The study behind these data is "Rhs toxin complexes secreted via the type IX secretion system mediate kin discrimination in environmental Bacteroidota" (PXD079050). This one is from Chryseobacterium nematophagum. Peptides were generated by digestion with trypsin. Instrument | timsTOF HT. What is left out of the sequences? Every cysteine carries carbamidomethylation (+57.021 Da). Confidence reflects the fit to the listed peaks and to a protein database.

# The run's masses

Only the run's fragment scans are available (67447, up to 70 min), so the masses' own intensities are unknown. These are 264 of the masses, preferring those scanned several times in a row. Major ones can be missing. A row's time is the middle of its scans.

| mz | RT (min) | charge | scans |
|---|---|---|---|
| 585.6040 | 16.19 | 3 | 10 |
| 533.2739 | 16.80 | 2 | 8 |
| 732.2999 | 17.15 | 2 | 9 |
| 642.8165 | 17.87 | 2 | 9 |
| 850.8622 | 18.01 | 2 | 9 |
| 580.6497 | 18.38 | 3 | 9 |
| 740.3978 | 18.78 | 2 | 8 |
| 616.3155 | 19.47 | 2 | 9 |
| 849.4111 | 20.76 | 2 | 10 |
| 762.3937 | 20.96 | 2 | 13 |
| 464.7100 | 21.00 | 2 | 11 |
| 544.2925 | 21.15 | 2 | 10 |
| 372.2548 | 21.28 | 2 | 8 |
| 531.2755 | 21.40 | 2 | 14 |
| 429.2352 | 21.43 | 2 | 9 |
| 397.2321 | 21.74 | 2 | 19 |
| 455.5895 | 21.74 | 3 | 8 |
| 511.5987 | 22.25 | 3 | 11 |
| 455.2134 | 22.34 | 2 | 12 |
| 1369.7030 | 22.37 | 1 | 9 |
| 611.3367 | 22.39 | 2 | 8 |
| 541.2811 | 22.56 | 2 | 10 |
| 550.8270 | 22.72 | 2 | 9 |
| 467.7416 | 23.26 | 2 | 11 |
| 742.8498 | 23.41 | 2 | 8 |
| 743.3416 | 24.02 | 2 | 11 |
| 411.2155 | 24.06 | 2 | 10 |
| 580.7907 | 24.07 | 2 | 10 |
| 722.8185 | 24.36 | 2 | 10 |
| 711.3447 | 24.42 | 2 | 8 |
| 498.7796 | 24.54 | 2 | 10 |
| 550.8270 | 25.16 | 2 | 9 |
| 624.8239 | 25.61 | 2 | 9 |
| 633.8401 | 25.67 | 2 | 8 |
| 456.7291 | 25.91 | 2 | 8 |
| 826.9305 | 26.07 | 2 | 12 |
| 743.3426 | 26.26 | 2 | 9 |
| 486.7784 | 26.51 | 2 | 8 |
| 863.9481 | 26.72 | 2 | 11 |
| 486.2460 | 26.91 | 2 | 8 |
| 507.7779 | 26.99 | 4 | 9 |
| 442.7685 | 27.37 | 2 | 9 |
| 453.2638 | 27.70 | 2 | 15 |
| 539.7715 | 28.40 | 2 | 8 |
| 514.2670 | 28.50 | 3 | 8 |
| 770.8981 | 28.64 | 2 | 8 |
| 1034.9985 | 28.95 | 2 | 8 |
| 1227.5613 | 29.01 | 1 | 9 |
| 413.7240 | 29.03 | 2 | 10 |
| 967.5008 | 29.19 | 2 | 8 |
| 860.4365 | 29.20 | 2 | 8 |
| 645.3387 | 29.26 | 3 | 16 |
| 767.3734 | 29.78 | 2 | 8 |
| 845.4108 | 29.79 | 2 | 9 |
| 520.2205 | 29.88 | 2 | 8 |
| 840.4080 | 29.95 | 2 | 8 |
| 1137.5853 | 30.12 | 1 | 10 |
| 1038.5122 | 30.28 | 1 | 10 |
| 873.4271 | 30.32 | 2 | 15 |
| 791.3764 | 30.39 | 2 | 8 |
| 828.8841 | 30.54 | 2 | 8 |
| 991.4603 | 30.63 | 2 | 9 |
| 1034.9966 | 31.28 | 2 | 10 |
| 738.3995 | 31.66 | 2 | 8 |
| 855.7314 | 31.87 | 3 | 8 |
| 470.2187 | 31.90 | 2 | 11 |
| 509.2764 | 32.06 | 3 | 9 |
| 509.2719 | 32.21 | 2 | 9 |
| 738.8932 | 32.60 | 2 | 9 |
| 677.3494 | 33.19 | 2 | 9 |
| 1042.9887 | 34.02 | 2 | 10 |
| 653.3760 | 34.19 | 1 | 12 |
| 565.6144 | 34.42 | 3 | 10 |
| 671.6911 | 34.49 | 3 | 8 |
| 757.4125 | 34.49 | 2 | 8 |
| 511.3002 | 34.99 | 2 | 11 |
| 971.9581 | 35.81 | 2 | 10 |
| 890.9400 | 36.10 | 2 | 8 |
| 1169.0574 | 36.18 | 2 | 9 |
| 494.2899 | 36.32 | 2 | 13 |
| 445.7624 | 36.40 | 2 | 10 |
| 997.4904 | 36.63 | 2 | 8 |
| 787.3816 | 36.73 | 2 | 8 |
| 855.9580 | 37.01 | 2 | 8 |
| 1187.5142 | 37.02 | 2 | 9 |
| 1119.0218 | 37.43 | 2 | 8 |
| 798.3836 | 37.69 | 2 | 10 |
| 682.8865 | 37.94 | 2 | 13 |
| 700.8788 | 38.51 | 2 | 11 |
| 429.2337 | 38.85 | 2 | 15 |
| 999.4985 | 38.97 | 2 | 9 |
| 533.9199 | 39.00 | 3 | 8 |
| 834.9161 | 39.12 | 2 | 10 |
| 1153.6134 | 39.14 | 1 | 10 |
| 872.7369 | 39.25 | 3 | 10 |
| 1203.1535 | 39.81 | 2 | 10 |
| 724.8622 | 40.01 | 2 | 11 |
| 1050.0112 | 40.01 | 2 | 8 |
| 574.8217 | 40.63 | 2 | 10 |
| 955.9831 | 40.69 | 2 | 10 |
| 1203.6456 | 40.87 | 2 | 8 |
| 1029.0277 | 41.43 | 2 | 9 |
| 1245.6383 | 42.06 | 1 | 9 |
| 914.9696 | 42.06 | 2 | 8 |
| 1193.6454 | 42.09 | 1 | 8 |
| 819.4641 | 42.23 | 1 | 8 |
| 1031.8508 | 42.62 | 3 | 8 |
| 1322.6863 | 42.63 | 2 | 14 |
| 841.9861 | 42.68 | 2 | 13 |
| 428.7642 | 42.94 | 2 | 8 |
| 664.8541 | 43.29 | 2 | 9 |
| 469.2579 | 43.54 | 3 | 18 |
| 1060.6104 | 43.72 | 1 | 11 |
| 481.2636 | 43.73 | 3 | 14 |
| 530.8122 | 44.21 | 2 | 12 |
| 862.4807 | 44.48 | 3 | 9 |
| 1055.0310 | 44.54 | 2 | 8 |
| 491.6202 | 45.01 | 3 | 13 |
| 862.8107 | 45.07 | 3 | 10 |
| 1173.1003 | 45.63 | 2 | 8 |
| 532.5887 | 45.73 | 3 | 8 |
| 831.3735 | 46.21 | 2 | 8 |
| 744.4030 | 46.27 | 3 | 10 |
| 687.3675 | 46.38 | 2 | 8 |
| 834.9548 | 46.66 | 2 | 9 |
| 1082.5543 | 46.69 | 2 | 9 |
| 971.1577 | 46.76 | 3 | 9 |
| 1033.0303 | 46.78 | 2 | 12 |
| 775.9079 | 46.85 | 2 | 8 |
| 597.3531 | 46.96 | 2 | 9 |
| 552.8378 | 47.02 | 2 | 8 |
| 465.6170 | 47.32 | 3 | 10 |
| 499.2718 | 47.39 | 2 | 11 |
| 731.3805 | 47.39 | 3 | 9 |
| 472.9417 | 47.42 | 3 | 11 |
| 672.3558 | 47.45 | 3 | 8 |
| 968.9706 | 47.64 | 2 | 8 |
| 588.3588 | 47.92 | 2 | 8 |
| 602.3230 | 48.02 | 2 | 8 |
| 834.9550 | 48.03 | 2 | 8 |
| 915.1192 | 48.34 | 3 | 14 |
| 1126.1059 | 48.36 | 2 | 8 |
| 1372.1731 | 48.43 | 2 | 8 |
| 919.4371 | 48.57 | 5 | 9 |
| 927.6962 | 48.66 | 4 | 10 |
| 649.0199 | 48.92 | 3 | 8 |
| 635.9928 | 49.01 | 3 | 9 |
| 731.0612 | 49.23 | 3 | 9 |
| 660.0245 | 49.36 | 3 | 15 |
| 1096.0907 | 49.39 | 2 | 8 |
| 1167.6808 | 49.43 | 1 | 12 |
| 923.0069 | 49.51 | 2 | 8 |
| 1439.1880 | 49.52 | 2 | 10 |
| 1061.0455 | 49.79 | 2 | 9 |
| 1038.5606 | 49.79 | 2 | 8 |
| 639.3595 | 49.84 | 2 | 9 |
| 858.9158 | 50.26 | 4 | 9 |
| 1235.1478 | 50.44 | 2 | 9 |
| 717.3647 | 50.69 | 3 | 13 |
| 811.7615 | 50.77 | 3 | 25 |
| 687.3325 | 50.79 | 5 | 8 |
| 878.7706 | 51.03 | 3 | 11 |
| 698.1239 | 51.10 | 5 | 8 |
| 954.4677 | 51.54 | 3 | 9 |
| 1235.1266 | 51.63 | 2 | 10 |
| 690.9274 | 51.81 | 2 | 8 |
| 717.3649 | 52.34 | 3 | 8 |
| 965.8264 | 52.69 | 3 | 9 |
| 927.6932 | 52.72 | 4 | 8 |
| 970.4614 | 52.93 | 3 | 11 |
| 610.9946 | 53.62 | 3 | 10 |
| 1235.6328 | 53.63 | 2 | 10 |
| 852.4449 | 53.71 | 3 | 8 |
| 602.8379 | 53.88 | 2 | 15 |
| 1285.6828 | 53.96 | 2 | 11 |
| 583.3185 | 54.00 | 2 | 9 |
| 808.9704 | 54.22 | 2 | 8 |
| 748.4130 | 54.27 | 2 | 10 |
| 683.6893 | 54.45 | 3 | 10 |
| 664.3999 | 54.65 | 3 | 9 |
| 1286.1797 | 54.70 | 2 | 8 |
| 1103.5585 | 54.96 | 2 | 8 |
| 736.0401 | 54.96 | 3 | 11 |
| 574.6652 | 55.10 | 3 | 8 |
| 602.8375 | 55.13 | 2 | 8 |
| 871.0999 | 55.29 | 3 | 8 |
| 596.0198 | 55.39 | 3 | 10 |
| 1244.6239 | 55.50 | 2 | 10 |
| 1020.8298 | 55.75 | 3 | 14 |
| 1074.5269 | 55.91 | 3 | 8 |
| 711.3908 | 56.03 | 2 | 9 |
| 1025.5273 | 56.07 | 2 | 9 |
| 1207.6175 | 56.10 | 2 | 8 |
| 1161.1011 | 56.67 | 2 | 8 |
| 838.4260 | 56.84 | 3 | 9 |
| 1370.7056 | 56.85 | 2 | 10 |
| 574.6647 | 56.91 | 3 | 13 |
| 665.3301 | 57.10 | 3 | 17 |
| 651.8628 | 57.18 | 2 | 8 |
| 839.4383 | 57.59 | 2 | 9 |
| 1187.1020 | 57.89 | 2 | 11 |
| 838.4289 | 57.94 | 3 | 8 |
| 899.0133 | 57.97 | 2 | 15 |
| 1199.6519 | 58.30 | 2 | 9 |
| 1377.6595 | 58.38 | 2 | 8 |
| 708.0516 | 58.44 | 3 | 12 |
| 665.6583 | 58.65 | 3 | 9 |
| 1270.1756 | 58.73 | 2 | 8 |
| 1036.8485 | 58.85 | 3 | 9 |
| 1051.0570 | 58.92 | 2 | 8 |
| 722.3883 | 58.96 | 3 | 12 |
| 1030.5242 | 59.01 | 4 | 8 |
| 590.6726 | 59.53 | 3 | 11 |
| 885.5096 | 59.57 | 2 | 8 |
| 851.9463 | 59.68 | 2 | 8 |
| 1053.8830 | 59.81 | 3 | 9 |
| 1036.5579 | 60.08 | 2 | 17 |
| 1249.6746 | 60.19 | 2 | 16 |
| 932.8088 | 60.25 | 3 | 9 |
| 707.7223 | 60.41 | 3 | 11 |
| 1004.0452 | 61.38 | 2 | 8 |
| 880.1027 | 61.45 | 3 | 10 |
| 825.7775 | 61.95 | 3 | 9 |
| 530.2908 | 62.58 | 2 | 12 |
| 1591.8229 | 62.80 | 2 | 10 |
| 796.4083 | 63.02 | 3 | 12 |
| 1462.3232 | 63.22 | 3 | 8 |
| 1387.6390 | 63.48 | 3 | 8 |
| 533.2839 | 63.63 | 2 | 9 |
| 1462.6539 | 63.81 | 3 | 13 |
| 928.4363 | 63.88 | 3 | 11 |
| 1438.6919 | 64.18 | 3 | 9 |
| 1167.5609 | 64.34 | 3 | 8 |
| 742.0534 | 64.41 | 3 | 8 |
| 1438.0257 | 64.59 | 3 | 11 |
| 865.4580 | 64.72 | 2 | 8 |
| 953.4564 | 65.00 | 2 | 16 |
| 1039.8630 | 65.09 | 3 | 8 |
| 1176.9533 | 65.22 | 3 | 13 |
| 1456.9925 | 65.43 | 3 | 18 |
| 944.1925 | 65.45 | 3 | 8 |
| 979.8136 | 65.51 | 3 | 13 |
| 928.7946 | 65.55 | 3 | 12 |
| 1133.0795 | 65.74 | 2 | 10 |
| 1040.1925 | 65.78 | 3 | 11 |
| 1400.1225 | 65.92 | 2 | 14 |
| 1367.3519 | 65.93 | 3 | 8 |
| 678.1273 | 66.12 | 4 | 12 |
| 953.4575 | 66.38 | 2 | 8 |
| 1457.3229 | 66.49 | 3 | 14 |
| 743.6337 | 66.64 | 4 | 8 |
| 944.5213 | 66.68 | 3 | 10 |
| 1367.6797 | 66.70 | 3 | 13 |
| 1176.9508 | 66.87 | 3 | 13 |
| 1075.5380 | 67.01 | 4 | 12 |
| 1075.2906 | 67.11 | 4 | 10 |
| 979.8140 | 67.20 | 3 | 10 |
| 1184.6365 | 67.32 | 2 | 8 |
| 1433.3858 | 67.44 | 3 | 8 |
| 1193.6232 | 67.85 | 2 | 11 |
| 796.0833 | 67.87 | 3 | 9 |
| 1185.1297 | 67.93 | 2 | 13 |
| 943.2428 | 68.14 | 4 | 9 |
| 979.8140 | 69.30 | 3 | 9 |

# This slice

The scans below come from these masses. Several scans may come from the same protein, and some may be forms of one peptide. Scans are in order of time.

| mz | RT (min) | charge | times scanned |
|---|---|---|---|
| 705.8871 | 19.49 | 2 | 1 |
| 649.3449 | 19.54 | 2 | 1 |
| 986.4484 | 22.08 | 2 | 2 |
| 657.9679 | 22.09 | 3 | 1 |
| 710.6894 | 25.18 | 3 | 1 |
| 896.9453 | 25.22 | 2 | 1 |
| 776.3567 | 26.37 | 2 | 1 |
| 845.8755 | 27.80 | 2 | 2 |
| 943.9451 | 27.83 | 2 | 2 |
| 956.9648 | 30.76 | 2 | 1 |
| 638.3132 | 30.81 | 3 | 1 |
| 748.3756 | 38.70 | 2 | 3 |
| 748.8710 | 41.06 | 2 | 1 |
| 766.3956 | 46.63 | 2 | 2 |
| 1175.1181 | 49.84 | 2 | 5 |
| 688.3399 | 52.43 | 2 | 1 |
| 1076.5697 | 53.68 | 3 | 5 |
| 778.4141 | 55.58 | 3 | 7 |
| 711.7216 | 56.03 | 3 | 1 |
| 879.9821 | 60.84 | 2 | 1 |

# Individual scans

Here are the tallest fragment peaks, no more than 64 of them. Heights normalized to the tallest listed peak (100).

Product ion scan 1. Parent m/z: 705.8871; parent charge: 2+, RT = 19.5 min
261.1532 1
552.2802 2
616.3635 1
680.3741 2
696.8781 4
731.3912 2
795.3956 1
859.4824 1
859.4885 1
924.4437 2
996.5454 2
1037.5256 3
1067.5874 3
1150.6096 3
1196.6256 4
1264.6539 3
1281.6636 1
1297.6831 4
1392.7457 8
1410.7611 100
Peak identities: 261.1532 is y2, 616.3635 is y5, 731.3912 is y6, 859.4885 is y7, 996.5454 is y8, 1067.5874 is y9, 1196.6256 is y10, 1297.6831 is y11, 552.2802 is b5, 680.3741 is b6, 795.3956 is b7, 924.4437 is b8, 1037.5256 is b9, 1150.6096 is b10, 1264.6539 is b11, 696.8781 is precursor-H2O(2+), 1410.7611 is precursor
Leading candidate: LTEAHKDELINK - firm

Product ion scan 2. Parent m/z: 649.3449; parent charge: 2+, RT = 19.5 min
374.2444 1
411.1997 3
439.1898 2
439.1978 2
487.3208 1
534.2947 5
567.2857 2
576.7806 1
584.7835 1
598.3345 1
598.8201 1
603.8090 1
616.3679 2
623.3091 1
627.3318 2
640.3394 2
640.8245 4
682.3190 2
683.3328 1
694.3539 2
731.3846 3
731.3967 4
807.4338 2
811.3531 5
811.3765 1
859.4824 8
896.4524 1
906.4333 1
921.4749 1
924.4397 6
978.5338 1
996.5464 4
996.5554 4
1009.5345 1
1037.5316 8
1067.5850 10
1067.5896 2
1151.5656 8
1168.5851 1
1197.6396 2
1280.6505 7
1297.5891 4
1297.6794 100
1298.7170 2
Compared with scan 1, this peptide measures about 113.08 Da lighter. The peaks in common include that scan's y5, y6, y7, y8 and y9. Shifted by that mass: scan 1's b5 to 439.1898 (b4 here), b6 to 567.2857 (b5 here), b7 to 682.3190 (b6 here), b8 to 811.3531 (b7 here), b9 to 924.4397 (b8 here).
Peak identities: 374.2444 is y3, 487.3208 is y4, 616.3679 is y5, 731.3967 is y6, 859.4824 is y7, 996.5464 is y8, 1067.5850 is y9, 534.2947 is y9(2+), 598.8201 is y10(2+), 439.1898 is b4, 567.2857 is b5, 682.3190 is b6, 811.3531 is b7, 924.4397 is b8, 1037.5316 is b9, 1151.5656 is b10, 978.5338 is y8-H2O, 906.4333 is b8-H2O, 411.1997 is a4, 1009.5345 is a9, 640.3394 is precursor-H2O(2+), 640.8245 is precursor-NH3(2+), 1297.6794 is precursor
Leading candidate: TEAHKDELINK - firm

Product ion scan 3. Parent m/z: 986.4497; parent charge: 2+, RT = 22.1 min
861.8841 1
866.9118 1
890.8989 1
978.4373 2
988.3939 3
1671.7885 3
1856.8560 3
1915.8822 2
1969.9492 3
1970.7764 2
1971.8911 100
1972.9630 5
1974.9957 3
Peak identities: 1671.7885 is y13, 1856.8560 is y15, 1971.8911 is precursor
Leading candidate: DNAPHYQHSHIGYNYR - tentative

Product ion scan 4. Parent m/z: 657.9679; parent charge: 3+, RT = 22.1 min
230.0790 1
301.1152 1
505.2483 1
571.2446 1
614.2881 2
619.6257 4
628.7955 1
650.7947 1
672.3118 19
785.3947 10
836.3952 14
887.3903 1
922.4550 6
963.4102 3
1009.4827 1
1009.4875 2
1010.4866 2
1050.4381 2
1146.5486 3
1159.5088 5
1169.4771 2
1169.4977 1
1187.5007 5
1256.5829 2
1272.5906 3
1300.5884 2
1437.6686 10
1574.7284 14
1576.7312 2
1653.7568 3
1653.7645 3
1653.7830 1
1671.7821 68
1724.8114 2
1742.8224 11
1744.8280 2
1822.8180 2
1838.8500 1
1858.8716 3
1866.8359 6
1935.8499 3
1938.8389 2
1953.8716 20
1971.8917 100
Peak identities: 672.3118 is y5, 785.3947 is y6, 922.4550 is y7, 1009.4827 is y8, 505.2483 is y8(2+), 1146.5486 is y9, 1437.6686 is y11, 1574.7284 is y12, 1671.7821 is y13, 836.3952 is y13(2+), 1742.8224 is y14, 619.6257 is y15(3+), 230.0790 is b2, 301.1152 is b3, 963.4102 is b8, 1050.4381 is b9, 1187.5007 is b10, 1300.5884 is b11, 650.7947 is b11(2+), 628.7955 is y10-H2O(2+), 1653.7645 is y13-H2O, 1724.8114 is y14-H2O, 1838.8500 is y15-H2O, 1159.5088 is a10, 1272.5906 is a11, 1971.8917 is precursor
Leading candidate: DNAPHYQHSHIGYNYR - firm

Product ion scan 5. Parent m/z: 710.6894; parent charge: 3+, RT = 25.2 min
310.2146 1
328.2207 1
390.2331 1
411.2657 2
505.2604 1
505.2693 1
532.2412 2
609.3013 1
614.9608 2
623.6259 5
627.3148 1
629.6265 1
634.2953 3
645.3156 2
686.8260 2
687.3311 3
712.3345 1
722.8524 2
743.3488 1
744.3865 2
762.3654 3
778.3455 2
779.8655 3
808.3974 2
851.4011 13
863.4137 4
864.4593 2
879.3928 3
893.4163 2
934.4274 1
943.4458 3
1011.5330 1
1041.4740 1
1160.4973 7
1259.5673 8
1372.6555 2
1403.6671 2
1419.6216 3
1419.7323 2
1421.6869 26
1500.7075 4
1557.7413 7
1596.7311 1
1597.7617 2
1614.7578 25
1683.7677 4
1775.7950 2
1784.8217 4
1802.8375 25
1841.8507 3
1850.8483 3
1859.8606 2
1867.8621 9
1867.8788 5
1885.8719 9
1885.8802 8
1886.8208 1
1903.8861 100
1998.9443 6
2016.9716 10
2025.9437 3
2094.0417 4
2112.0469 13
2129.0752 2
Peak identities: 390.2331 is y3, 505.2604 is y4, 634.2953 is y5, 762.3654 is y6, 863.4137 is y7, 1160.4973 is y9, 1259.5673 is y10, 1372.6555 is y11, 686.8260 is y11(2+), 1500.7075 is y13, 1557.7413 is y14, 1614.7578 is y15, 851.4011 is y16(2+), 1802.8375 is y17, 1903.8861 is y18, 2016.9716 is y19, 328.2207 is b3, 1596.7311 is y15-H2O, 1683.7677 is y16-H2O, 1784.8217 is y17-H2O, 893.4163 is y17-NH3(2+), 1885.8719 is y18-H2O, 943.4458 is y18-H2O(2+), 1998.9443 is y19-H2O, 310.2146 is b3-H2O, 411.2657 is b4-H2O, 687.3311 is y11(2+) iso1
Leading candidate: IITTSGGGALVCHTQEDKDK - firm

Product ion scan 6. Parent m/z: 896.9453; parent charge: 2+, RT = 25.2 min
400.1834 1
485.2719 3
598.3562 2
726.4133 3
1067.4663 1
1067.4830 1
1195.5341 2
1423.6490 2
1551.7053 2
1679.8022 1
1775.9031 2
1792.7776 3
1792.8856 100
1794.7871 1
Peak identities: 1067.4830 is y10, 1195.5341 is y11, 1423.6490 is y13, 1551.7053 is y14, 1679.8022 is y15, 485.2719 is b4, 598.3562 is b5, 726.4133 is b6, 1792.8856 is precursor
Leading candidate: IKQDIQGGESFESQAR - good

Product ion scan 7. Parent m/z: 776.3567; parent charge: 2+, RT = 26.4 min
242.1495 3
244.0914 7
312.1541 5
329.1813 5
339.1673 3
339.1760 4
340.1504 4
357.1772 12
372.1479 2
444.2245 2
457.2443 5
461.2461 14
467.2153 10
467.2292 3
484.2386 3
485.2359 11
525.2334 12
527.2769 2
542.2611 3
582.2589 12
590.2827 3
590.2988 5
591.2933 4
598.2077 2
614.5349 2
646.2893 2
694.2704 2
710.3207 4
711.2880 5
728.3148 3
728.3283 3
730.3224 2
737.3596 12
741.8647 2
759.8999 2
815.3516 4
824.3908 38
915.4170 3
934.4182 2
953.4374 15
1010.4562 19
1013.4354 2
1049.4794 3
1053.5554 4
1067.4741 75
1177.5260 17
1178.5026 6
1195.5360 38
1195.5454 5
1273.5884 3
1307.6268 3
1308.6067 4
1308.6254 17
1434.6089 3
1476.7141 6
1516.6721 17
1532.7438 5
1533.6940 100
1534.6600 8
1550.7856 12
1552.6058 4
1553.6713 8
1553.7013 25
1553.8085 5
Compared with scan 6, the neutral mass is about 241.18 Da lighter. Shared peaks include scan 6's y10 and y11. Moved by the same mass: that scan's b4 to 244.0914 (b2 here), b5 to 357.1772 (b3 here), b6 to 485.2359 (b4 here).
Peak identities: 461.2461 is y4, 590.2827 is y5, 737.3596 is y6, 824.3908 is y7, 953.4374 is y8, 1010.4562 is y9, 1067.4741 is y10, 1195.5360 is y11, 1308.6254 is y12, 244.0914 is b2, 357.1772 is b3, 485.2359 is b4, 542.2611 is b5, 728.3148 is b7, 815.3516 is b8, 1178.5026 is b11, 444.2245 is y4-NH3, 1049.4794 is y10-H2O, 1177.5260 is y11-H2O, 646.2893 is y12-NH3(2+), 339.1673 is b3-H2O, 340.1504 is b3-NH3, 467.2292 is b4-H2O, 525.2334 is b5-NH3, 582.2589 is b6-NH3, 710.3207 is b7-H2O, 711.2880 is b7-NH3, 329.1813 is a3, 457.2443 is a4, 242.1495 is internal IQ
Leading candidate: QDIQGGESFESQAR - firm

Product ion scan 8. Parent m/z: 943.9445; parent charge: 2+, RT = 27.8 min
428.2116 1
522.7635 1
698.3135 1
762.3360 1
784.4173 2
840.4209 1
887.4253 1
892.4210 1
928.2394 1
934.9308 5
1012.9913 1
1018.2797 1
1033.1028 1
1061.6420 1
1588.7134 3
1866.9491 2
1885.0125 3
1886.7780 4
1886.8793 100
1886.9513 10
Peak identities: 1588.7134 is y13, 428.2116 is b4, 784.4173 is b7, 934.9308 is precursor-H2O(2+), 1886.8793 is precursor
Leading candidate: NAIEKIDNDQ[Deamidated]YYGQSK - speculative; else NAIEKIDNDQYYGQ[Deamidated]SK - speculative; else NAIEKIDN[Deamidated]DQYYGQSK - speculative
The fragments leave the site open.

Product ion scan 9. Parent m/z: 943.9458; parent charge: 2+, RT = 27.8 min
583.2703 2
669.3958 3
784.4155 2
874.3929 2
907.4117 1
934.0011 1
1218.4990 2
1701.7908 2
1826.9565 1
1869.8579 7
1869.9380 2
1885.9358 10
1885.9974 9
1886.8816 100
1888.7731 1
Peak identities: 583.2703 is y5, 874.3929 is y7, 1218.4990 is y10, 1701.7908 is y14, 669.3958 is b6, 784.4155 is b7, 1886.8816 is precursor
Leading candidate: NAIEKIDNDQYYGQ[Deamidated]SK - fair

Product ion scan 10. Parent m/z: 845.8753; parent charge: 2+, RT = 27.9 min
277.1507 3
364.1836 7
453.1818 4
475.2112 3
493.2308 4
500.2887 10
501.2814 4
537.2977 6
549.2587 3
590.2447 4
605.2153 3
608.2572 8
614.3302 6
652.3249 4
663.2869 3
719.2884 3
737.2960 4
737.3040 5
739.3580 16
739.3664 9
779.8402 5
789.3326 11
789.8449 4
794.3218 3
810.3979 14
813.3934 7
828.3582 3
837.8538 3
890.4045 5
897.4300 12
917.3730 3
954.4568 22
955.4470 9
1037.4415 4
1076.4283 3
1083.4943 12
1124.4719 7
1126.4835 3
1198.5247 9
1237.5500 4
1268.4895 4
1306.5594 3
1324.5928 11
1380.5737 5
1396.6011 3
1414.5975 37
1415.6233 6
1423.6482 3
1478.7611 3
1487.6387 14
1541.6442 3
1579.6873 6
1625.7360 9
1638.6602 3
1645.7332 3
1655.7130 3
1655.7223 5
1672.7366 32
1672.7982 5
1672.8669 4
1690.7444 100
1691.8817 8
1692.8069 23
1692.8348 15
Peak identities: 537.2977 is y5, 652.3249 is y6, 739.3580 is y7, 810.3979 is y8, 897.4300 is y9, 954.4568 is y10, 1083.4943 is y11, 1198.5247 is y12, 1414.5975 is y14, 789.3326 is y15(2+), 277.1507 is b2, 364.1836 is b3, 493.2308 is b4, 608.2572 is b5, 737.2960 is b6, 794.3218 is b7, 1268.4895 is b13, 1396.6011 is y14-H2O, 475.2112 is b4-H2O, 590.2447 is b5-H2O, 719.2884 is b6-H2O, 1690.7444 is precursor
Leading candidate: IYSEDEGSASN[Deamidated]GGLYK - firm

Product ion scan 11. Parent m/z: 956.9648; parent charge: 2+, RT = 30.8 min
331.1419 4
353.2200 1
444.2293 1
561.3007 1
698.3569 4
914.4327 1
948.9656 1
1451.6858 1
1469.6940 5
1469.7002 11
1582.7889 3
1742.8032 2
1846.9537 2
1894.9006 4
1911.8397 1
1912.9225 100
Peak identities: 561.3007 is y4, 698.3569 is y5, 914.4327 is y7, 1469.7002 is y13, 1582.7889 is y14, 1742.8032 is y15, 331.1419 is b3, 444.2293 is b4, 1451.6858 is y13-H2O, 1912.9225 is precursor
Leading candidate: GLCLPSGSNLTDHEKER - good

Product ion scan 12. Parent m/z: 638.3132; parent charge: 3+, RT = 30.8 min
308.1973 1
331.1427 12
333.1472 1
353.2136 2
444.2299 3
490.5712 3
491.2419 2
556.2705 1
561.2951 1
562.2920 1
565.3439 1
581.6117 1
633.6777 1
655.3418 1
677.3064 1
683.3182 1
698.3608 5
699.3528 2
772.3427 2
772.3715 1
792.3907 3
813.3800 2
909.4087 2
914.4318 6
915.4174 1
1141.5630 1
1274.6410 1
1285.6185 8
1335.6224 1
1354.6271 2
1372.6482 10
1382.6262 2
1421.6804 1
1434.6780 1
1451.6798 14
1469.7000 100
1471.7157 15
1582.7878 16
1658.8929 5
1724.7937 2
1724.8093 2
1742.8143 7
Same neutral mass as scan 11, in a different charge state and at about the same time. Recurring here: that scan's b3, b4, y4, y5, y7, y13, y14 and y15.
Peak identities: 561.2951 is y4, 698.3608 is y5, 813.3800 is y6, 914.4318 is y7, 1141.5630 is y9, 1285.6185 is y11, 1372.6482 is y12, 1469.7000 is y13, 1582.7878 is y14, 1742.8143 is y15, 581.6117 is y15(3+), 331.1427 is b3, 444.2299 is b4, 772.3715 is b8, 1354.6271 is y12-H2O, 1451.6798 is y13-H2O, 1724.8093 is y15-H2O, 556.2705 is internal PSGSNL
Leading candidate: GLCLPSGSNLTDHEKER - firm

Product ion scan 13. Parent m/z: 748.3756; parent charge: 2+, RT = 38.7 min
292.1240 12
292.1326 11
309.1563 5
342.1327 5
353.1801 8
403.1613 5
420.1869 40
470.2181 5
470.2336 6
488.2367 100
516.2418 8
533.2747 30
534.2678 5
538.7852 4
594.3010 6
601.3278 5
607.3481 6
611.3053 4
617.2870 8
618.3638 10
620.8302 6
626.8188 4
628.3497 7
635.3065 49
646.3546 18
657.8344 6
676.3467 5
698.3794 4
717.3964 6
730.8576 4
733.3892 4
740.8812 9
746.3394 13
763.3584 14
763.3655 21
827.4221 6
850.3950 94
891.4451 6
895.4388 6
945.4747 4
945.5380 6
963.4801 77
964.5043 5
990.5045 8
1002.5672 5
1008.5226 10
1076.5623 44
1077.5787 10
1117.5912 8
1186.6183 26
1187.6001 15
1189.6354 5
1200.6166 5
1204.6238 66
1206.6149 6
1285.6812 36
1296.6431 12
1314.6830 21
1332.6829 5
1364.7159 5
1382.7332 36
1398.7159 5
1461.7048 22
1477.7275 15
Peak identities: 488.2367 is y4, 635.3065 is y5, 763.3655 is y6, 850.3950 is y7, 963.4801 is y8, 1076.5623 is y9, 538.7852 is y9(2+), 1204.6238 is y10, 1332.6829 is y11, 292.1326 is b2, 420.1869 is b3, 533.2747 is b4, 646.3546 is b5, 733.3892 is b6, 1008.5226 is b8, 617.2870 is y5-H2O, 746.3394 is y6-NH3, 945.4747 is y8-H2O, 1186.6183 is y10-H2O, 1187.6001 is y10-NH3, 594.3010 is y10-NH3(2+), 1314.6830 is y11-H2O, 657.8344 is y11-H2O(2+), 403.1613 is b3-NH3, 516.2418 is b4-NH3, 628.3497 is b5-H2O, 990.5045 is b8-H2O, 618.3638 is a5, 342.1327 is internal PDE
Leading candidate: YQQLLSQFPDEK - firm

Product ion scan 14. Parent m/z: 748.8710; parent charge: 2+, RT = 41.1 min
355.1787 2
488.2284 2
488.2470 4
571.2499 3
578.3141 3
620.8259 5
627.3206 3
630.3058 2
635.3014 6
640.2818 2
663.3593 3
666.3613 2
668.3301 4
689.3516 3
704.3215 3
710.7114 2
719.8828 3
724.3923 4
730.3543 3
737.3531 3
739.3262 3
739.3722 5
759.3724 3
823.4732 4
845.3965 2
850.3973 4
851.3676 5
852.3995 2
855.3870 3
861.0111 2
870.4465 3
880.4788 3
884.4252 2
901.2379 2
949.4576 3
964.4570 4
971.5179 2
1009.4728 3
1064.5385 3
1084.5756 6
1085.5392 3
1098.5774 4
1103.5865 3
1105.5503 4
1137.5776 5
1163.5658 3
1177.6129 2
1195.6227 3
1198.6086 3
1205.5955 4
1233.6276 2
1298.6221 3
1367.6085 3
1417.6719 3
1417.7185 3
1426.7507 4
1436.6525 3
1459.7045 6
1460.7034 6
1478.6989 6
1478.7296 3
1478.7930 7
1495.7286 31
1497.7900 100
Compared with scan 13, the neutral mass is about 0.99 Da heavier. The peaks in common include that scan's y4 and y5. Moved by the same mass: that scan's y7 to 851.3676, y8 to 964.4570, y10 to 1205.5955.
Peak identities: 488.2284 is y4, 635.3014 is y5, 851.3676 is y7, 964.4570 is y8, 1205.5955 is y10, 1009.4728 is b8, 845.3965 is b7-NH3
Leading candidate: YQQLLSQ[Deamidated]FPDEK - fair

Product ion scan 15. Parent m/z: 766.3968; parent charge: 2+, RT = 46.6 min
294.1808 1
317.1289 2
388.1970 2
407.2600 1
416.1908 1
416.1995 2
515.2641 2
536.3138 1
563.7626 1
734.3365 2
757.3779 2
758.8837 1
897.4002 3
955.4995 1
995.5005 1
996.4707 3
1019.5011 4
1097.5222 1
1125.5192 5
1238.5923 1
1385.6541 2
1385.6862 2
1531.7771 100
Peak identities: 294.1808 is y2, 407.2600 is y3, 536.3138 is y4, 734.3365 is b6, 897.4002 is b7, 996.4707 is b8, 1125.5192 is b9, 1238.5923 is b10, 1385.6541 is b11, 1097.5222 is a9, 757.3779 is precursor-H2O(2+)
Leading candidate: RAMNNFYVELFK - firm

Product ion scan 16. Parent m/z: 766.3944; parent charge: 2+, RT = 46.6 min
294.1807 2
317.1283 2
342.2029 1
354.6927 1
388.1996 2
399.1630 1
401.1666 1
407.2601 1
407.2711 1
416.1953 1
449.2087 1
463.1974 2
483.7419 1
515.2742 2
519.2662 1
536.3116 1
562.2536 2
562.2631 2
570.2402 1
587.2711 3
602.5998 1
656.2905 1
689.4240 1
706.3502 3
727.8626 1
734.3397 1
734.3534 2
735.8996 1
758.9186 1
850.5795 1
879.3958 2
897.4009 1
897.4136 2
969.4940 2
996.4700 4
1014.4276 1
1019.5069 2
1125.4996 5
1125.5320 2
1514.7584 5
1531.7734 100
Same precursor as scan 15 and at about the same time. The peaks in common include that scan's b6, b7, b8, y2, y3 and y4.
Peak identities: 294.1807 is y2, 407.2601 is y3, 536.3116 is y4, 587.2711 is b5, 734.3397 is b6, 897.4009 is b7, 449.2087 is b7(2+), 996.4700 is b8, 570.2402 is b5-NH3, 879.3958 is b7-H2O, 1531.7734 is precursor
Leading candidate: RAMNNFYVELFK - good

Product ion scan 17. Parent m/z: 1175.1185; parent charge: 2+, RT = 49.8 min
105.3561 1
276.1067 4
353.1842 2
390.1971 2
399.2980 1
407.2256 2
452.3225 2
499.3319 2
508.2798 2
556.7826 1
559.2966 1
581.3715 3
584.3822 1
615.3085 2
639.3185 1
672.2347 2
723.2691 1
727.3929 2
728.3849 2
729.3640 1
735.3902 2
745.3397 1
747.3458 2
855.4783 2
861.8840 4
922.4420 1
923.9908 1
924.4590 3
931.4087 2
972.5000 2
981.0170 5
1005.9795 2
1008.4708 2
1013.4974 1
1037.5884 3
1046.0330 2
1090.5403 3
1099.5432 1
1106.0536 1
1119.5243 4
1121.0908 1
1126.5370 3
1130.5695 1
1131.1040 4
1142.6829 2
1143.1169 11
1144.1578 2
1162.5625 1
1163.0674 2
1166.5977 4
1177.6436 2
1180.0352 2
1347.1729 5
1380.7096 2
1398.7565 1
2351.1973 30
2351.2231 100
Peak identities: 407.2256 is y3, 508.2798 is y4, 639.3185 is y5, 981.0170 is y17(2+), 276.1067 is b2, 727.3929 is b6, 855.4783 is b7, 1099.5432 is b9, 1398.7565 is b12, 735.3902 is b13(2+), 390.1971 is y3-NH3, 923.9908 is y16-NH3(2+), 972.5000 is y17-NH3(2+), 1380.7096 is b12-H2O, 1143.1169 is precursor-CH4SO(2+), 1166.5977 is precursor-NH3(2+)
Leading candidate: M[Oxidation]QLPQIKDEVSIAQIMTYPK - good

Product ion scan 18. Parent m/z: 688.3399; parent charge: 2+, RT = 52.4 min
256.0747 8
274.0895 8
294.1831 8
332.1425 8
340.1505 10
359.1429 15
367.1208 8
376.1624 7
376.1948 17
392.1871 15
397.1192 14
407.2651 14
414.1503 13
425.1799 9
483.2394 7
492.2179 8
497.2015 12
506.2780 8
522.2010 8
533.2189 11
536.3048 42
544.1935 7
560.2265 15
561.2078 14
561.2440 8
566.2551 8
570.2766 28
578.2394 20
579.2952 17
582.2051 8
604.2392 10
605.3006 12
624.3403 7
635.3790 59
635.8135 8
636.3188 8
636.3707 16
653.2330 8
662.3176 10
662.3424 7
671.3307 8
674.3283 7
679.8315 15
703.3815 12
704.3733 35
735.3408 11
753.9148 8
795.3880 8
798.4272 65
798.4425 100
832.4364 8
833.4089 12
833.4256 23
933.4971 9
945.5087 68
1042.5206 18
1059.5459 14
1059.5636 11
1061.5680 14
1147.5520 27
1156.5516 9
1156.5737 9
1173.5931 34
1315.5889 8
Compared with scan 16, this peptide measures about 156.11 Da lighter. Shared peaks include that scan's y2, y3 and y4. Shifted by that mass: that scan's b6 to 578.2394 (b5 here).
Peak identities: 294.1831 is y2, 407.2651 is y3, 536.3048 is y4, 635.3790 is y5, 798.4425 is y6, 945.5087 is y7, 1059.5459 is y8, 1173.5931 is y9, 578.2394 is b5, 1042.5206 is y8-NH3, 1156.5737 is y9-NH3, 414.1503 is b4-NH3, 560.2265 is b5-H2O, 561.2078 is b5-NH3, 679.8315 is precursor-NH3(2+), 376.1624 is internal NNF, 425.1799 is internal NFY
Leading candidate: AMNNFYVELFK - firm

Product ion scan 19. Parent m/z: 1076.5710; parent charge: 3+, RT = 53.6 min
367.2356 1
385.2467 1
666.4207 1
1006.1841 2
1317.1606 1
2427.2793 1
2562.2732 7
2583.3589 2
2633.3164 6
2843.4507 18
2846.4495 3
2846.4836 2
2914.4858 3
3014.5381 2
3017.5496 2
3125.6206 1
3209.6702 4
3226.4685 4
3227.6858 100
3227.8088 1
Peak identities: none
Leading candidate: unknown

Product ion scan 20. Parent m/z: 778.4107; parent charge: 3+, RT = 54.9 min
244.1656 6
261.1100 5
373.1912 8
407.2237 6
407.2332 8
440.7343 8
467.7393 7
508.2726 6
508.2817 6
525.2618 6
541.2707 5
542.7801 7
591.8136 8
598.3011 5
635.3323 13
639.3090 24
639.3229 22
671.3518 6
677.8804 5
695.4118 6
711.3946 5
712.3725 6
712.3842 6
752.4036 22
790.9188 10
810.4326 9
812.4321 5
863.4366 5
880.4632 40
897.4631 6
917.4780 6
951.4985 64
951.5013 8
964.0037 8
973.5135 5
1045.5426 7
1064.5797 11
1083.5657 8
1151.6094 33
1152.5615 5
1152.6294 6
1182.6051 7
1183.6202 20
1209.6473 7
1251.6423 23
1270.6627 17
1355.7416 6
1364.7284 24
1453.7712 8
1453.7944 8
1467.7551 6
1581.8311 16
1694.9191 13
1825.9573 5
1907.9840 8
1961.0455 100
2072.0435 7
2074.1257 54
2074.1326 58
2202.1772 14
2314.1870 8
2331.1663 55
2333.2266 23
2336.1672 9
Relative to scan 17, this peptide measures about 16.01 Da lighter. Shared peaks include that scan's y3, y4 and y5. Shifted by that mass: that scan's b6 to 711.3946.
Peak identities: 244.1656 is y2, 407.2332 is y3, 508.2726 is y4, 639.3229 is y5, 752.4036 is y6, 880.4632 is y7, 440.7343 is y7(2+), 951.4985 is y8, 1064.5797 is y9, 1151.6094 is y10, 1961.0455 is y17, 2074.1257 is y18, 2202.1772 is y19, 373.1912 is b3, 598.3011 is b5, 711.3946 is b6, 1083.5657 is b9, 1182.6051 is b10, 591.8136 is b10(2+), 635.3323 is b11(2+), 1453.7712 is b13, 1581.8311 is b14, 1694.9191 is b15, 1825.9573 is b16, 964.0037 is b17(2+), 1045.5426 is b18(2+), 863.4366 is y7-NH3, 467.7393 is y8-NH3(2+), 1251.6423 is b11-H2O, 1364.7284 is b12-H2O, 2072.0435 is b18-H2O, 2333.2266 is precursor
Leading candidate: MQLPQIKDEVSIAQIMTYPK - firm

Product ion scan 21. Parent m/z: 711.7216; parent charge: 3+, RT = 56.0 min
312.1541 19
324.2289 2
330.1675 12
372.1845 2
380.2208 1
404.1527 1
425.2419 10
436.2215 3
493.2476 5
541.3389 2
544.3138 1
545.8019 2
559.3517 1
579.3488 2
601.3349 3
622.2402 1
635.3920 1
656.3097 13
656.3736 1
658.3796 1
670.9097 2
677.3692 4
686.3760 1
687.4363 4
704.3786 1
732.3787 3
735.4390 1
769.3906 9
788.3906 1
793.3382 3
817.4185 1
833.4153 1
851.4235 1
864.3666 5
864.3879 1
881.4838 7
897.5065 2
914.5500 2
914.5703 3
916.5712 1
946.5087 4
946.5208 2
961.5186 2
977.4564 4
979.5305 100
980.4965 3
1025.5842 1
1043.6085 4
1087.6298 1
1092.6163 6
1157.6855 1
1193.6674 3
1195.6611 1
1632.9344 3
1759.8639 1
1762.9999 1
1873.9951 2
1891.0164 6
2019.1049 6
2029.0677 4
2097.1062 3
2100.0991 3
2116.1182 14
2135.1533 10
Peak identities: 559.3517 is y5, 687.4363 is y6, 914.5703 is y8, 1043.6085 is y9, 635.3920 is y11(2+), 670.9097 is y12(2+), 735.4390 is y13(2+), 1632.9344 is y14, 881.4838 is y15(2+), 1891.0164 is y16, 2019.1049 is y17, 372.1845 is b3, 793.3382 is b6, 864.3666 is b7, 977.4564 is b8, 541.3389 is y5-H2O, 1025.5842 is y9-H2O, 1873.9951 is y16-NH3
Leading candidate: NKEEYEALLENIKDLALK - firm
Likely interfering peptide: DITIPLIYGGMTK, charge 2, m/z 711.39; its peaks: 330.1675 is b3, 436.2215 is y4, 656.3097 is y6, 769.3906 is y7, 979.5305 is y9, 1092.6163 is y10

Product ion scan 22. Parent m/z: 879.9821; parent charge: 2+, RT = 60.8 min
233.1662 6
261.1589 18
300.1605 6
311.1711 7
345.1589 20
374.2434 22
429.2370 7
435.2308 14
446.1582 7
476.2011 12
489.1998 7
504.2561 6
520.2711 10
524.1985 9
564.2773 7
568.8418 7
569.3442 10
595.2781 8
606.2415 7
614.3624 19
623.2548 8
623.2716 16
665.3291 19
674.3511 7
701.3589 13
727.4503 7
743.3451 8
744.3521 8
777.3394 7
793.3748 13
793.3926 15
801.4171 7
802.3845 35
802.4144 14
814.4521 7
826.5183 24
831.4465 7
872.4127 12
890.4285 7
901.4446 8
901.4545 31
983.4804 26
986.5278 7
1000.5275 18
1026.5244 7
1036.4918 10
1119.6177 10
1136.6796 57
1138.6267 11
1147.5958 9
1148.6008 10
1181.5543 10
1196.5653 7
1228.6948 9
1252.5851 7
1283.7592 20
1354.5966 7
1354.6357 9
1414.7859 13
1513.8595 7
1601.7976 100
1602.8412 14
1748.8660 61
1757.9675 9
Peak identities: 614.3624 is y6, 727.4503 is y7, 826.5183 is y8, 1136.6796 is y11, 568.8418 is y11(2+), 1283.7592 is y12, 1414.7859 is y13, 1513.8595 is y14, 345.1589 is b3, 476.2011 is b4, 623.2716 is b5, 814.4521 is y15-NH3(2+), 606.2415 is b5-NH3, 595.2781 is a5, 311.1711 is internal PNV, 569.3442 is y11(2+) iso1
Leading candidate: NMVMFPNVVIPITAGR - good
Likely interfering peptide: FLLADNSEFPEDLFVVHTEYPR, charge 3, m/z 880.10; its peaks: 261.1589 is b2, 374.2434 is b3, 564.2773 is y4, 665.3291 is y5, 674.3511 is b6, 802.3845 is y6, 890.4285 is b8, 901.4545 is y7, 1000.5275 is y8, 1147.5958 is y9, 1601.7976 is y13, 1748.8660 is y14

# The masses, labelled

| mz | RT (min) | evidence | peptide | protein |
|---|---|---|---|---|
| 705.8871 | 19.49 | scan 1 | LTEAHKDELINK | Peptidylprolyl isomerase (A0A3M7L9P6) |
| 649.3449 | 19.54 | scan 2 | TEAHKDELINK | Peptidylprolyl isomerase (A0A3M7L9P6) |
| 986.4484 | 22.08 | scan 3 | DNAPHYQHSHIGYNYR (uncertain) | GDP-perosamine synthase (A0A3M7TDL3), if the peptide is right |
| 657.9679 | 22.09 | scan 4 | DNAPHYQHSHIGYNYR | GDP-perosamine synthase (A0A3M7TDL3) |
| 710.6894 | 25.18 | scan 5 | IITTSGGGALVCHTQEDKDK | GDP-perosamine synthase (A0A3M7TDL3) |
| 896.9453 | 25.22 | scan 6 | IKQDIQGGESFESQAR | Peptidylprolyl isomerase (A0A3M7L9P6) |
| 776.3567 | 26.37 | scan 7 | QDIQGGESFESQAR | Peptidylprolyl isomerase (A0A3M7L9P6) |
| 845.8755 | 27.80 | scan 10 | IYSEDEGSASN[Deamidated]GGLYK | Peptidylprolyl isomerase (A0A3M7L9P6) |
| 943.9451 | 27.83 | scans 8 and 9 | NAIEKIDNDQYYGQ[Deamidated]SK (uncertain) | Peptidylprolyl isomerase (A0A3M7L9P6), if the peptide is right |
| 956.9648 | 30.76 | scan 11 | GLCLPSGSNLTDHEKER | GDP-perosamine synthase (A0A3M7TDL3) |
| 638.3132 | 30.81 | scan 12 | GLCLPSGSNLTDHEKER | GDP-perosamine synthase (A0A3M7TDL3) |
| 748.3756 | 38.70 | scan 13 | YQQLLSQFPDEK | Peptidylprolyl isomerase (A0A3M7L9P6) |
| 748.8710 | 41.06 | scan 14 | YQQLLSQ[Deamidated]FPDEK (uncertain) | Peptidylprolyl isomerase (A0A3M7L9P6), if the peptide is right |
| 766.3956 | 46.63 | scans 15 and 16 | RAMNNFYVELFK | GDP-perosamine synthase (A0A3M7TDL3) |
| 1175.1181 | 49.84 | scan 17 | M[Oxidation]QLPQIKDEVSIAQIMTYPK | Peptidylprolyl isomerase (A0A3M7L9P6) |
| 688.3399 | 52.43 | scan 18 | AMNNFYVELFK | GDP-perosamine synthase (A0A3M7TDL3) |
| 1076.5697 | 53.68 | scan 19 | unassigned | - |
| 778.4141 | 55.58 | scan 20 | MQLPQIKDEVSIAQIMTYPK | Peptidylprolyl isomerase (A0A3M7L9P6) |
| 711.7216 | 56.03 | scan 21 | NKEEYEALLENIKDLALK | lon |
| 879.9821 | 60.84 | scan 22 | NMVMFPNVVIPITAGR | lon |

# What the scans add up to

- Scans 1, 2, 6, 7, 10, 13, 17 and 20: 7 peptides of Peptidylprolyl isomerase (D1632_14250, A0A3M7L9P6). These scans cover residues 105-116, 171-202 and 206-237 of its 455 residues. Scans 8, 9 and 14 may belong here too.
- Scans 4, 5, 11, 12, 15, 16 and 18: 5 peptides of GDP-perosamine synthase (D1631_06950, A0A3M7TDL3). These scans cover residues 192-211, 221-236, 260-271 and 351-367 of its 378 residues. Scan 3 may belong here too.
- Scans 21 and 22: 2 peptides of Lon protease (lon, A0A3M7LEK1). These scans cover residues 48-63 and 154-171 of its 801 residues.